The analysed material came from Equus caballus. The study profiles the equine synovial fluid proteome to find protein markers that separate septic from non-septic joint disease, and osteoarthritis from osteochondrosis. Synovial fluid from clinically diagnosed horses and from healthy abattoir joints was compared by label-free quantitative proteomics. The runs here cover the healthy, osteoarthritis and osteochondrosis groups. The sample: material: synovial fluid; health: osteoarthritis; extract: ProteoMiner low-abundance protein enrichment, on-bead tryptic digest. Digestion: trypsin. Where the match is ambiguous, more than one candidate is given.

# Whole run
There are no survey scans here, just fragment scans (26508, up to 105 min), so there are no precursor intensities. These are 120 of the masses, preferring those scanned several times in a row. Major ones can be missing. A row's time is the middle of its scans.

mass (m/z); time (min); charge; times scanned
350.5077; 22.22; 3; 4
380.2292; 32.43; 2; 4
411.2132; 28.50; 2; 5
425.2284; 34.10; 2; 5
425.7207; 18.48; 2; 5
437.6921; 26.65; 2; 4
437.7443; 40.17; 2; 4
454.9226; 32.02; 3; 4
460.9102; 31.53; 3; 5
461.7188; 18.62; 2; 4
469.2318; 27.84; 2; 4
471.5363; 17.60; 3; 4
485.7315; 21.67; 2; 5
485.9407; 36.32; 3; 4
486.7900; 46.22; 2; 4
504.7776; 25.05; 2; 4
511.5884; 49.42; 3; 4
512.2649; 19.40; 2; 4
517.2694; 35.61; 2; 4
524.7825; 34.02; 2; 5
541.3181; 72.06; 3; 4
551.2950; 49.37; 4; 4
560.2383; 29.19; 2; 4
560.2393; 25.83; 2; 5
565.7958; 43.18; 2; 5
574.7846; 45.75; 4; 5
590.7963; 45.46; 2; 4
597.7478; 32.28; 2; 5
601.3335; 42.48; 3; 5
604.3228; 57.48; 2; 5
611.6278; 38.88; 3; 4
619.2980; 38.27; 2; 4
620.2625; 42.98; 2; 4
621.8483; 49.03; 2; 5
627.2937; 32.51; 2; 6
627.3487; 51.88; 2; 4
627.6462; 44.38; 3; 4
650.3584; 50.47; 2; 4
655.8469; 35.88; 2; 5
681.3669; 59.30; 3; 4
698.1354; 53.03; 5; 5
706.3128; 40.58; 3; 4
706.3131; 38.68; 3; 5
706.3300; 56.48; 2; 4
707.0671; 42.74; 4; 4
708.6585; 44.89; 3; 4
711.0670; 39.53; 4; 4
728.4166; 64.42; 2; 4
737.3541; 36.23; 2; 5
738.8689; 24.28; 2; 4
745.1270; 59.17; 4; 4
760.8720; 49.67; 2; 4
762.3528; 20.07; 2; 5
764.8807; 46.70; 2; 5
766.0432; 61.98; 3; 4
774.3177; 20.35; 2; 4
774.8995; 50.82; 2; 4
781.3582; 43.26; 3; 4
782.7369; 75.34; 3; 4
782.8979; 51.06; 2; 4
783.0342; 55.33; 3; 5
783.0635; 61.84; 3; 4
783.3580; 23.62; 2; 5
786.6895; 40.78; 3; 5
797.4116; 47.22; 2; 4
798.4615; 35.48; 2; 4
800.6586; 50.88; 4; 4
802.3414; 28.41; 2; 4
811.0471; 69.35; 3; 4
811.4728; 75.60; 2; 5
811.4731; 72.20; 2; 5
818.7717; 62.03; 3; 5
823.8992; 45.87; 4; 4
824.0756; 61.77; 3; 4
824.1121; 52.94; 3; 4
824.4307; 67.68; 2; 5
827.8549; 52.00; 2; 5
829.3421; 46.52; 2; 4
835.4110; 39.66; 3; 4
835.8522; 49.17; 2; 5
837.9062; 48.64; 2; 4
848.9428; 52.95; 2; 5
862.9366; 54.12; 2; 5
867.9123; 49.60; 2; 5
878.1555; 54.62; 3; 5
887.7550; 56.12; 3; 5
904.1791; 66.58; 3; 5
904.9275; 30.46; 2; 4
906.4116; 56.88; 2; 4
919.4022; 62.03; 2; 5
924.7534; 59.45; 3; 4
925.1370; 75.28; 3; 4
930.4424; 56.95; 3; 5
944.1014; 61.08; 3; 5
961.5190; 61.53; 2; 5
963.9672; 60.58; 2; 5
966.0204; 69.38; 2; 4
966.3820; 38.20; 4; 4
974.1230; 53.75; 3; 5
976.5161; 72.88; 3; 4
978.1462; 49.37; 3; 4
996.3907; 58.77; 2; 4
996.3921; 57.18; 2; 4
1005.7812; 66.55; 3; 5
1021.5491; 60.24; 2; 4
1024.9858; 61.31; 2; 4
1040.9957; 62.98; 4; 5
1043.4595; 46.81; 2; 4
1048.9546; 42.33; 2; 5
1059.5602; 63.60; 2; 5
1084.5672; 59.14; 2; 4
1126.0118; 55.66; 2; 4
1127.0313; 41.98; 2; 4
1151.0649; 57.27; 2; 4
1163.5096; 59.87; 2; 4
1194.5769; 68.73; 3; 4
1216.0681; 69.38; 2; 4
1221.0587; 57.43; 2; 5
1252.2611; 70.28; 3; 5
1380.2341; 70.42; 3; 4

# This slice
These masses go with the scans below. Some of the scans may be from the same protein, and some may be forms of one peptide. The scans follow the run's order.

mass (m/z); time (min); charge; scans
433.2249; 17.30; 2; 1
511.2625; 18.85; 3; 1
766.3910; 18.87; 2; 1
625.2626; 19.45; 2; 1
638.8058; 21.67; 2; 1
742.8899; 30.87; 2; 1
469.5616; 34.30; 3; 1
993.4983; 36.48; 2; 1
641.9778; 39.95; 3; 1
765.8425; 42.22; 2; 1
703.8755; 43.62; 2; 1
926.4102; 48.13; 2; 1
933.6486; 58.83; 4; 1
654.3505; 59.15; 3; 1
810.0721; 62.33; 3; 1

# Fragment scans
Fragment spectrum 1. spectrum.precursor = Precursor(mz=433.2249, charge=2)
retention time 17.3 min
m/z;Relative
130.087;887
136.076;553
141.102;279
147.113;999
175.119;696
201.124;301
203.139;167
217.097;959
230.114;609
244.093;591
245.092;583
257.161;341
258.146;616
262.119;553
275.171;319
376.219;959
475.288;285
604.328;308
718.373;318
What each peak is:
ion	m/z
y1 +K	147.113
y2 +Q	275.171
y3 +T	376.219
y4 +V	475.288
y5 +E	604.328
y6 +N	718.373
b2 +FN	262.119
y1-NH3	130.087
y2-H2O	257.161
y2-NH3	258.146
b2-NH3	245.092
VT internal	201.124
TQ internal	230.114
NE internal	244.093
Proposed peptide: FNEVTQK
Confidence: almost certain
Next best: none
Source protein: Fibrillin-1 (FBN1, F7CKI7)

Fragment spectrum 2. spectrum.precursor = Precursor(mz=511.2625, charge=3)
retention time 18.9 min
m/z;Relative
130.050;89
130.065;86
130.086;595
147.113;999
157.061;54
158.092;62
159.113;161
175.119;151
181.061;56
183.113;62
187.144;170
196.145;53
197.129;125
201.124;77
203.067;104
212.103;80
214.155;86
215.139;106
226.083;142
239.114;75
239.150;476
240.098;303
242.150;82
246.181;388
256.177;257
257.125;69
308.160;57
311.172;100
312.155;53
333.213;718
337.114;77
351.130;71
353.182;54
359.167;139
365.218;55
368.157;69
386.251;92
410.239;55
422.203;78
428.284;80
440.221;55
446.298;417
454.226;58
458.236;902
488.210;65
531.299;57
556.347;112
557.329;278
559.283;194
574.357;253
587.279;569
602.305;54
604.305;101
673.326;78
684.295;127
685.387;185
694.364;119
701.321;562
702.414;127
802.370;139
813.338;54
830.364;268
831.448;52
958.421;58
What each peak is:
ion	m/z
y1 +K	147.113
y2 +V	246.181
y3 +S	333.213
y4 +L	446.298
y5 +Q	574.357
y6 +Q	702.414
b2 +VR	256.177
b4 +SD	458.236
b5 +E	587.279
b6 +N	701.321
b7 +E	830.364
b8 +Q	958.421
y1-NH3	130.086
y4-H2O	428.284
y4-NH3++	215.139
y5-H2O	556.347
y5-NH3	557.329
y6-NH3	685.387
b2-NH3	239.150
b4-H2O	440.221
b6-NH3	684.295
b7-NH3	813.338
a5	559.283
a6	673.326
a7	802.370
LS-H2O internal	183.113
LS internal	201.124
SD internal	203.067
QL-CO internal	214.155
QL internal	242.150
QQ internal	257.125
RSD internal	359.167
RSDE internal	488.210
Proposed peptide: VRSDENEQQLSVK
Confidence: almost certain
Next best: none
Source protein: Complement C1s subcomponent (MASP1, A0A3Q2HA46)

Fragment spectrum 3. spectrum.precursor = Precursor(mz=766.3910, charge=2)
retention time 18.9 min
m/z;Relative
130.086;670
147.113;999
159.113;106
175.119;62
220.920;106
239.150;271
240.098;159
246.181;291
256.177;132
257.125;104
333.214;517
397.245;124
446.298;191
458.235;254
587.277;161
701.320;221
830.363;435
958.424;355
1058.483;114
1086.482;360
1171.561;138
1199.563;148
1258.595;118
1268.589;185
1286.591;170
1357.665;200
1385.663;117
Same neutral mass as scan 2, in a different charge state and at about the same time. The peaks in common include scan 2's b5, b6, b7, b8, y1, y2, y3 and y4.
What each peak is:
ion	m/z
y1 +K	147.113
y2 +V	246.181
y3 +S	333.214
y4 +L	446.298
b2 +VR	256.177
b4 +SD	458.235
b5 +E	587.277
b6 +N	701.320
b7 +E	830.363
b8 +Q	958.424
b9 +Q	1086.482
b10 +L	1199.563
b11 +S	1286.591
b12 +V	1385.663
y1-NH3	130.086
y10-H2O	1171.561
y11-H2O	1258.595
b2-NH3	239.150
b11-H2O	1268.589
a9	1058.483
a12	1357.665
QQ internal	257.125
Proposed peptide: VRSDENEQQLSVK
Confidence: almost certain
Next best: none
Source protein: Complement C1s subcomponent (MASP1, A0A3Q2HA46)

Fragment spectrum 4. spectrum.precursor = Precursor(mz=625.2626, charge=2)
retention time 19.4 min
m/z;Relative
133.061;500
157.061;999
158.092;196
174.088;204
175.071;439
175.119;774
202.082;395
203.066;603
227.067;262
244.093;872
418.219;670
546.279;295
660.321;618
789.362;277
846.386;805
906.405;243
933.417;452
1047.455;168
What each peak is:
ion	m/z
y1 +R	175.119
y3 +GW	418.219
y4 +Q	546.279
y5 +N	660.321
y6 +E	789.362
y7 +G	846.386
y8 +S	933.417
y9 +N	1047.455
b2 +SD	203.066
y1-NH3	158.092
a2	175.071
NS-CO internal	174.088
NS internal	202.082
EN internal	244.093
Proposed peptide: SDNSGENQGWR
Confidence: almost certain
Next best: none
Source protein: Complement C1s subcomponent (MASP1, A0A3Q2HA46)

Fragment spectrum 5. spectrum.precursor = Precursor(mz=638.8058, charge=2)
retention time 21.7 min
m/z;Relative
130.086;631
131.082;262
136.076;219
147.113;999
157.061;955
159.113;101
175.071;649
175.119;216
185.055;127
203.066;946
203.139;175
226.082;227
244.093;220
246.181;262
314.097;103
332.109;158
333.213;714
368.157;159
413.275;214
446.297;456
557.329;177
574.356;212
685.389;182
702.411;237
Relative to scan 2, this peptide measures about 255.17 Da lighter. The peaks in common include that scan's y1, y2, y3, y4, y5 and y6. Shifted by that mass: that scan's b4 to 203.066 (b2 here), b5 to 332.109 (b3 here).
What each peak is:
ion	m/z
y1 +K	147.113
y2 +V	246.181
y3 +S	333.213
y4 +L	446.297
y5 +Q	574.356
y6 +Q	702.411
b2 +SD	203.066
b3 +E	332.109
y1-NH3	130.086
y5-NH3	557.329
y6-NH3	685.389
b2-H2O	185.055
b3-H2O	314.097
a2	175.071
EN-H2O internal	226.082
EN internal	244.093
Proposed peptide: SDENEQQLSVK
Confidence: almost certain
Next best: none
Source protein: Complement C1s subcomponent (MASP1, A0A3Q2HA46)

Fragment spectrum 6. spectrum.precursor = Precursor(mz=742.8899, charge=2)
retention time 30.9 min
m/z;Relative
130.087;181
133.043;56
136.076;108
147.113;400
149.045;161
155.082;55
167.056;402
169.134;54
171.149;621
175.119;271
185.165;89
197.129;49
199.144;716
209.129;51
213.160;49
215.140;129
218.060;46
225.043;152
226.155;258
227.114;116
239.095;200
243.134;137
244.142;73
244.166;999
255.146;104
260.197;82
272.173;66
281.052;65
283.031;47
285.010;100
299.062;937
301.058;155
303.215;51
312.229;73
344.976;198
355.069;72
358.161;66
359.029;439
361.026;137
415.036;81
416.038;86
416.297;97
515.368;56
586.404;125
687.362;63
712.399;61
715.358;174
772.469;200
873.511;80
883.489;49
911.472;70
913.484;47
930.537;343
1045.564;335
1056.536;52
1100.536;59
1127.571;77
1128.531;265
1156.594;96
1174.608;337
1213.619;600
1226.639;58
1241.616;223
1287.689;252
What each peak is:
ion	m/z
y1 +K	147.113
y2 +P	244.166
b2 +SR	244.142
b6	715.358
b8 +PV	911.472
b10 +C[Carbamidomethyl]G	1128.531
b11 +I	1241.616
y1-NH3	130.087
y2-H2O	226.155
y10-NH3	1127.571
b2-NH3	227.114
a6	687.362
a8	883.489
a10	1100.536
a11	1213.619
C(cam) immonium	133.043
Proposed peptide: SRPTC[Carbamidomethyl]LPVC[Carbamidomethyl]GIPK
Confidence: almost certain
Next best: none
Source protein: Complement C1s subcomponent (MASP1, A0A3Q2HA46)
Probably co-isolated: VVIEDGTGEAVLKR (2+, m/z 743.42): y1 175.119, b2 199.144, y2 303.215, b3 312.229, y3 416.297, y4 515.368, y5 586.404, y7 772.469, y8 873.511, y9 930.537, y10 1045.564, y11 1174.608, y12 1287.689

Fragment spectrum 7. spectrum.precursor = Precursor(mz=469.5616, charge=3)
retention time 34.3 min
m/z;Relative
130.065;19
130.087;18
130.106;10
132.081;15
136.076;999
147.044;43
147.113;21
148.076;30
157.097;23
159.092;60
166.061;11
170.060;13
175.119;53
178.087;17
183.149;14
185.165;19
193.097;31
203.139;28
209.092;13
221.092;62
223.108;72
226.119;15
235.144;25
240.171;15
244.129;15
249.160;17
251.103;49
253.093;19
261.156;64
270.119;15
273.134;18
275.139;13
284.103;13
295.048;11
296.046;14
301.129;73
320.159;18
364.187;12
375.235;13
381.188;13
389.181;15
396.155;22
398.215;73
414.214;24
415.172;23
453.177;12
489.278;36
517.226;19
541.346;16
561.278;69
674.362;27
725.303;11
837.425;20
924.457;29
What each peak is:
ion	m/z
y1 +K	147.113
y2 +N	261.156
y3 +H	398.215
y4 +Y	561.278
y5 +I	674.362
y6 +Y	837.425
y7 +S	924.457
b2 +YG	221.092
b3 +V	320.159
y1-NH3	130.087
y2-NH3	244.129
y3-NH3	381.188
a2	193.097
GV internal	157.097
YS-CO internal	223.108
YS internal	251.103
YH-CO internal	273.134
YH internal	301.129
SYI internal	364.187
IYH internal	414.214
YHN internal	415.172
Y immonium	136.076
Proposed peptide: YGVYSYIYHNK
Confidence: almost certain
Next best: none
Source protein: Complement C1s subcomponent (MASP1, A0A3Q2HA46)

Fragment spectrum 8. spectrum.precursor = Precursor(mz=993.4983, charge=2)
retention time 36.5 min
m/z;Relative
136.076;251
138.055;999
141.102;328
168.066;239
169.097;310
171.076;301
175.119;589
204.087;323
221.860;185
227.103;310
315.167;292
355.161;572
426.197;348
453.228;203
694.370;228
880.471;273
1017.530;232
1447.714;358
What each peak is:
ion	m/z
y1 +R	175.119
y3 +MF	453.228
y5 +QI	694.370
y7 +SV	880.471
y8 +H	1017.530
y12	1447.714
b2 +AP	169.097
b4 +EQ	426.197
a2	141.102
PE internal	227.103
SVQ internal	315.167
PEQ internal	355.161
Proposed peptide: APEQINTQSHSVQIMFR
Confidence: almost certain
Next best: none
Source protein: Complement C1s subcomponent (MASP1, A0A3Q2HA46)

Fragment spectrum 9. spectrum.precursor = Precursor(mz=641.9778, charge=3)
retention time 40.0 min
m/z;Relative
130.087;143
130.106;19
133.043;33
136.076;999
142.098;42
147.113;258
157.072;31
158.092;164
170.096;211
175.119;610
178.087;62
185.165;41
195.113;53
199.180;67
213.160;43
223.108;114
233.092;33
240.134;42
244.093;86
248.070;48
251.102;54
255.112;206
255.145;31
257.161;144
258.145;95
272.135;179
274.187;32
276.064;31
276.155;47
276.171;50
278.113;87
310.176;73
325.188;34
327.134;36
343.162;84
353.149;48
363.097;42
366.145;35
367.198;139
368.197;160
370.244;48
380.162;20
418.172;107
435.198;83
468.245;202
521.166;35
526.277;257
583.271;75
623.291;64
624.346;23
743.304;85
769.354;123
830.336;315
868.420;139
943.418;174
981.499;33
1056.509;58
What each peak is:
ion	m/z
y1 +K	147.113
y2 +Y	310.176
y3 +G	367.198
y4 +T	468.245
y5 +D	583.271
y6 +C[Carbamidomethyl]	743.304
y7 +S	830.336
y8 +I	943.418
y9 +L	1056.509
b2 +YS	251.102
b6	769.354
b7 +V	868.420
b8 +L	981.499
y1-NH3	130.087
b2-H2O	233.092
b3-H2O	380.162
a2	223.108
VL-CO internal	185.165
VL internal	213.160
DQ internal	244.093
SC[Carbamidomethyl] internal	248.070
C[Carbamidomethyl]D internal	276.064
FK internal	276.171
DQV internal	343.162
SC[Carbamidomethyl]D internal	363.097
C(cam) immonium	133.043
Y immonium	136.076
Proposed peptide: YSFKDQVLISC[Carbamidomethyl]DTGYK
Confidence: almost certain
Next best: none
Source protein: Complement C1s subcomponent (MASP1, A0A3Q2HA46)

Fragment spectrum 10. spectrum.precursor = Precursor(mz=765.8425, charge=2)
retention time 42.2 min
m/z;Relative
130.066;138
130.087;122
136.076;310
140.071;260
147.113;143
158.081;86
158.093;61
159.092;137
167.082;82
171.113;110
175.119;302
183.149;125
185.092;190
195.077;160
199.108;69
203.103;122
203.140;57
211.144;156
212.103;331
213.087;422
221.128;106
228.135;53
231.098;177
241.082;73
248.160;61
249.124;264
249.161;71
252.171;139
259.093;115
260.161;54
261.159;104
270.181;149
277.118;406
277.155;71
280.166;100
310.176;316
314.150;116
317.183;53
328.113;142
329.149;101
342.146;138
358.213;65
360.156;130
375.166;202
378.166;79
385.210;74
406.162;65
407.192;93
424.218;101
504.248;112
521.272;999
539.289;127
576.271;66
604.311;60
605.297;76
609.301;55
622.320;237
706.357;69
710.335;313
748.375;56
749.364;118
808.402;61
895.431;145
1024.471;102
What each peak is:
ion	m/z
y1 +K	147.113
y2 +Y	310.176
y3 +N	424.218
y4 +P	521.272
y5 +T	622.320
y6 +W	808.402
y7 +S	895.431
y8 +E	1024.471
b2 +ET	231.098
b3 +F	378.166
y1-NH3	130.087
y3-NH3	407.192
y4-NH3	504.248
y5-H2O	604.311
y5-NH3	605.297
b2-H2O	213.087
b3-H2O	360.156
a2	203.103
TP-CO internal	171.113
TP internal	199.108
PN internal	212.103
TF-CO internal	221.128
EE-H2O internal	241.082
TF internal	249.124
EE internal	259.093
FE internal	277.118
SWT internal	375.166
FEE internal	406.162
Y immonium	136.076
W immonium	159.092
Proposed peptide: ETFEESWTPNYK
Confidence: almost certain
Next best: none
Source protein: Collagen triple helix repeat containing 1 (CTHRC1, A0A9L0RUN0)

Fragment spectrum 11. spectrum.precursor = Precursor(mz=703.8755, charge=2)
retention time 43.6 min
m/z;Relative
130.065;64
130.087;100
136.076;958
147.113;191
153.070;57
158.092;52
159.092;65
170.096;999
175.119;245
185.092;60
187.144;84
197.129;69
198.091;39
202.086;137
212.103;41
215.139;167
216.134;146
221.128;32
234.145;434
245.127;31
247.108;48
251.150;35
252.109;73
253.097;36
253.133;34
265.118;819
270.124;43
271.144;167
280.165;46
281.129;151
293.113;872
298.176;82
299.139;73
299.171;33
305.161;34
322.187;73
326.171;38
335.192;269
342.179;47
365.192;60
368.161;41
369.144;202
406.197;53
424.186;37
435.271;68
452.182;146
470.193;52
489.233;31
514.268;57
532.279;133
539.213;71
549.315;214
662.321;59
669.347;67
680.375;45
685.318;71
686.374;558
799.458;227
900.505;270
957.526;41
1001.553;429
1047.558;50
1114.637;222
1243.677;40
What each peak is:
ion	m/z
y1 +R	175.119
y2 +F	322.187
y3 +L	435.271
y4 +N	549.315
y5 +H	686.374
y6 +I	799.458
y7 +T	900.505
y8 +T	1001.553
y9 +I	1114.637
y10 +E	1243.677
b2 +YE	293.113
b3 +I	406.197
y1-NH3	158.092
y2-NH3	305.161
y5-NH3	669.347
b4-H2O	489.233
a2	265.118
IT-CO internal	187.144
IT-H2O internal	197.129
IT internal	215.139
IH internal	251.150
HN internal	252.109
IHN internal	365.192
Y immonium	136.076
Proposed peptide: YEITTIHNLFR
Confidence: almost certain
Next best: none
Source protein: Serpin family D member 1 (SERPIND1, F7BM31)

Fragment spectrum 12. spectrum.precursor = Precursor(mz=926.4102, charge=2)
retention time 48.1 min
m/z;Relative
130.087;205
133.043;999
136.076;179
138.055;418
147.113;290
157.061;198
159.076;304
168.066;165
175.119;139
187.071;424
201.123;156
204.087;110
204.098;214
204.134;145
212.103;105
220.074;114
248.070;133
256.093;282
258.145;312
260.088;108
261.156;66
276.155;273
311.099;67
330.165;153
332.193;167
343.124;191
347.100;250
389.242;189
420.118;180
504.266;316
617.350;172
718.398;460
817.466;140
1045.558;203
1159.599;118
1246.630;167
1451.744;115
What each peak is:
ion	m/z
y1 +K	147.113
y2 +E	276.155
y3 +I	389.242
y4 +D	504.266
y5 +L	617.350
y6 +T	718.398
y7 +V	817.466
y9 +PM	1045.558
y11 +GG	1159.599
y12 +S	1246.630
b2 +DA	187.071
b3 +C[Carbamidomethyl]	347.100
y1-NH3	130.087
y2-H2O	258.145
a2	159.076
VT internal	201.123
GGP internal	212.103
C[Carbamidomethyl]S-CO internal	220.074
C[Carbamidomethyl]S internal	248.070
SGD internal	260.088
TLD internal	330.165
C[Carbamidomethyl]SGD internal	420.118
C(cam) immonium	133.043
Proposed peptide: DAC[Carbamidomethyl]SGDSGGPMVTLDIEK
Confidence: almost certain
Next best: none
Source protein: Complement C1s subcomponent (MASP1, A0A3Q2HA46)

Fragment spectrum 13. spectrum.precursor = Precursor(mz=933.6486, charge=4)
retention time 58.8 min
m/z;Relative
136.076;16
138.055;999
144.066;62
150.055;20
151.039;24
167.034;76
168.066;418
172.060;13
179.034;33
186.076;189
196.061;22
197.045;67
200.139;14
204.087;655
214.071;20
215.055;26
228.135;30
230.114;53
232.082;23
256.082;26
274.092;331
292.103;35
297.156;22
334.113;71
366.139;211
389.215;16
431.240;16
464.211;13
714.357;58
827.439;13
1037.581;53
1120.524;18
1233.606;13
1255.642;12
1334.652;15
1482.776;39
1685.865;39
What each peak is:
ion	m/z
y3 +FHK	431.240
y6 +PAD	714.357
y7 +L	827.439
y9 +PL	1037.581
y11 +SM	1255.642
b2 +NL	228.135
b3-H2O	297.156
a2	200.139
HexNAc fragment	138.055
HexNAc fragment	144.066
HexNAc-2H2O	168.066
HexNAc-H2O	186.076
HexNAc	204.087
NeuAc-H2O	274.092
NeuAc	292.103
HexHexNAc	366.139
Y0	1482.776
Y1	1685.865
Proposed peptide: NLSMPLLPADFHK carrying about 2247 Da of N-glycan of unsettled composition, taking the precursor as the M+2 isotope peak
Confidence: highly likely
Next best: none
Source protein: Serpin family D member 1 (SERPIND1, F7BM31)

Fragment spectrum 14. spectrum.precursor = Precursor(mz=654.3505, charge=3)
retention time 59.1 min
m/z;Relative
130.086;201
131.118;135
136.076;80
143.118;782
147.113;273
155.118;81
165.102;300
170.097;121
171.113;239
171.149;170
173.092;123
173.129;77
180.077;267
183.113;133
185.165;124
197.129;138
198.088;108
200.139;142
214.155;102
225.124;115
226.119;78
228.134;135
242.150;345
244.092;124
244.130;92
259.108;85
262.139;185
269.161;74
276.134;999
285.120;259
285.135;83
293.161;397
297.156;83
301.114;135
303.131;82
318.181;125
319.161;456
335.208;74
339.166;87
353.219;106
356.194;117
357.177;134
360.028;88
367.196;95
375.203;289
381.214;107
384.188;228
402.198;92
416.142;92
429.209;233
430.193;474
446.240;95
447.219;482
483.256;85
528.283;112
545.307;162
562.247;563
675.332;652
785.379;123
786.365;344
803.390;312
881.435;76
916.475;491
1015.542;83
What each peak is:
ion	m/z
y1 +K	147.113
y2 +D	262.139
y3 +G	319.161
y4 +Q	447.219
y5 +D	562.247
y6 +L	675.332
y7 +Q	803.390
y7++	402.198
y8 +L	916.475
y9 +V	1015.542
b2 +GI	171.113
b3 +F	318.181
b4 +Q	446.240
b5 +V	545.307
y1-NH3	130.086
y2-H2O	244.130
y4-NH3	430.193
y7-H2O	785.379
y7-NH3	786.365
b4-NH3	429.209
b5-NH3	528.283
a2	143.118
QV-CO internal	200.139
LQ-CO internal	214.155
QV internal	228.134
LQ internal	242.150
DQ internal	244.092
FQ internal	276.134
DQG internal	301.114
SGGT internal	303.131
QLD internal	357.177
FQV internal	375.203
DQGD internal	416.142
Proposed peptide: GIFQVVSGGTVLQLDQGDK
Confidence: more likely than not
Next best: none

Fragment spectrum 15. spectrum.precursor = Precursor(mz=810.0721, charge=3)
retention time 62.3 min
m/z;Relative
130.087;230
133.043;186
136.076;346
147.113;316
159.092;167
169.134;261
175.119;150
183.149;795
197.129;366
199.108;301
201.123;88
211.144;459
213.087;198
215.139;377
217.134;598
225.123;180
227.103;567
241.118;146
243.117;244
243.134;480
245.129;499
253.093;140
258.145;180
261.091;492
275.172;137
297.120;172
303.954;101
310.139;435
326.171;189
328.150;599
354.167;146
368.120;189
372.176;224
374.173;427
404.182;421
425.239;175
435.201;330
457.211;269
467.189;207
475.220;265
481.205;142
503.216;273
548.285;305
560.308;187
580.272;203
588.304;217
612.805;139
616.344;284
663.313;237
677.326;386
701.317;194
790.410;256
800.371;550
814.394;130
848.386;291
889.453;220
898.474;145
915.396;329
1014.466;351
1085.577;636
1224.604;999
What each peak is:
ion	m/z
y1 +K	147.113
y2 +Q	275.172
y3 +C[Carbamidomethyl]	435.201
y4 +I	548.285
y5 +D	663.313
y6 +H	800.371
y7 +D	915.396
y8 +V	1014.466
y10 +PI	1224.604
y10++	612.805
y13++ +IEI	790.410
b2 +FP	245.129
b3 +E	374.173
b4 +T	475.220
b5 +L	588.304
b7 +ME	848.386
y1-NH3	130.087
y2-NH3	258.145
b4-H2O	457.211
a2	217.134
a5	560.308
PET-H2O internal	310.139
PET internal	328.150
EIE-H2O internal	354.167
DHD internal	368.120
EIE internal	372.176
PIVD internal	425.239
VDHD internal	467.189
DHDI internal	481.205
MEIE internal	503.216
PIVDHD internal	677.326
PETLME internal	701.317
C(cam) immonium	133.043
Proposed peptide: FPETLMEIEIPIVDHDIC[Carbamidomethyl]QK with an M+1 precursor
Confidence: almost certain
Next best: none
Source protein: Complement C1s subcomponent (MASP1, A0A3Q2HA46)

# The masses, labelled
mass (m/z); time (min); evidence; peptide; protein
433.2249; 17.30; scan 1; FNEVTQK; FBN1
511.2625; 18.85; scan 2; VRSDENEQQLSVK; MASP1
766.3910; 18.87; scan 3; VRSDENEQQLSVK; MASP1
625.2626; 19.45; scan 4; SDNSGENQGWR; MASP1
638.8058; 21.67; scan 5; SDENEQQLSVK; MASP1
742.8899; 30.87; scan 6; SRPTC[Carbamidomethyl]LPVC[Carbamidomethyl]GIPK; MASP1
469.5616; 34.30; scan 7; YGVYSYIYHNK; MASP1
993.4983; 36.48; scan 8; APEQINTQSHSVQIMFR; MASP1
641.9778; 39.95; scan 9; YSFKDQVLISC[Carbamidomethyl]DTGYK; MASP1
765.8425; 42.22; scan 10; ETFEESWTPNYK; CTHRC1
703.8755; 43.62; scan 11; YEITTIHNLFR; SERPIND1
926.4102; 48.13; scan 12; DAC[Carbamidomethyl]SGDSGGPMVTLDIEK; MASP1
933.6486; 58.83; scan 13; NLSMPLLPADFHK carrying about 2247 Da of N-glycan of unsettled composition, taking the precursor as the M+2 isotope peak; SERPIND1
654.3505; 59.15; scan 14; GIFQVVSGGTVLQLDQGDK (uncertain); -
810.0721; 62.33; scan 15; FPETLMEIEIPIVDHDIC[Carbamidomethyl]QK with an M+1 precursor; MASP1

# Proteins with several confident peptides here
- Scans 2, 3, 4, 5, 6, 7, 8, 9, 12 and 15: 9 peptides of Complement C1s subcomponent (MASP1, A0A3Q2HA46). These scans cover residues 264-291, 319-334, 428-440, 524-536, 597-616, 640-657 and 678-688 of its 699 residues.
- Scans 11 and 13: 2 peptides of Serpin family D member 1 (SERPIND1, F7BM31). These scans cover residues 48-60 and 190-200 of its 496 residues.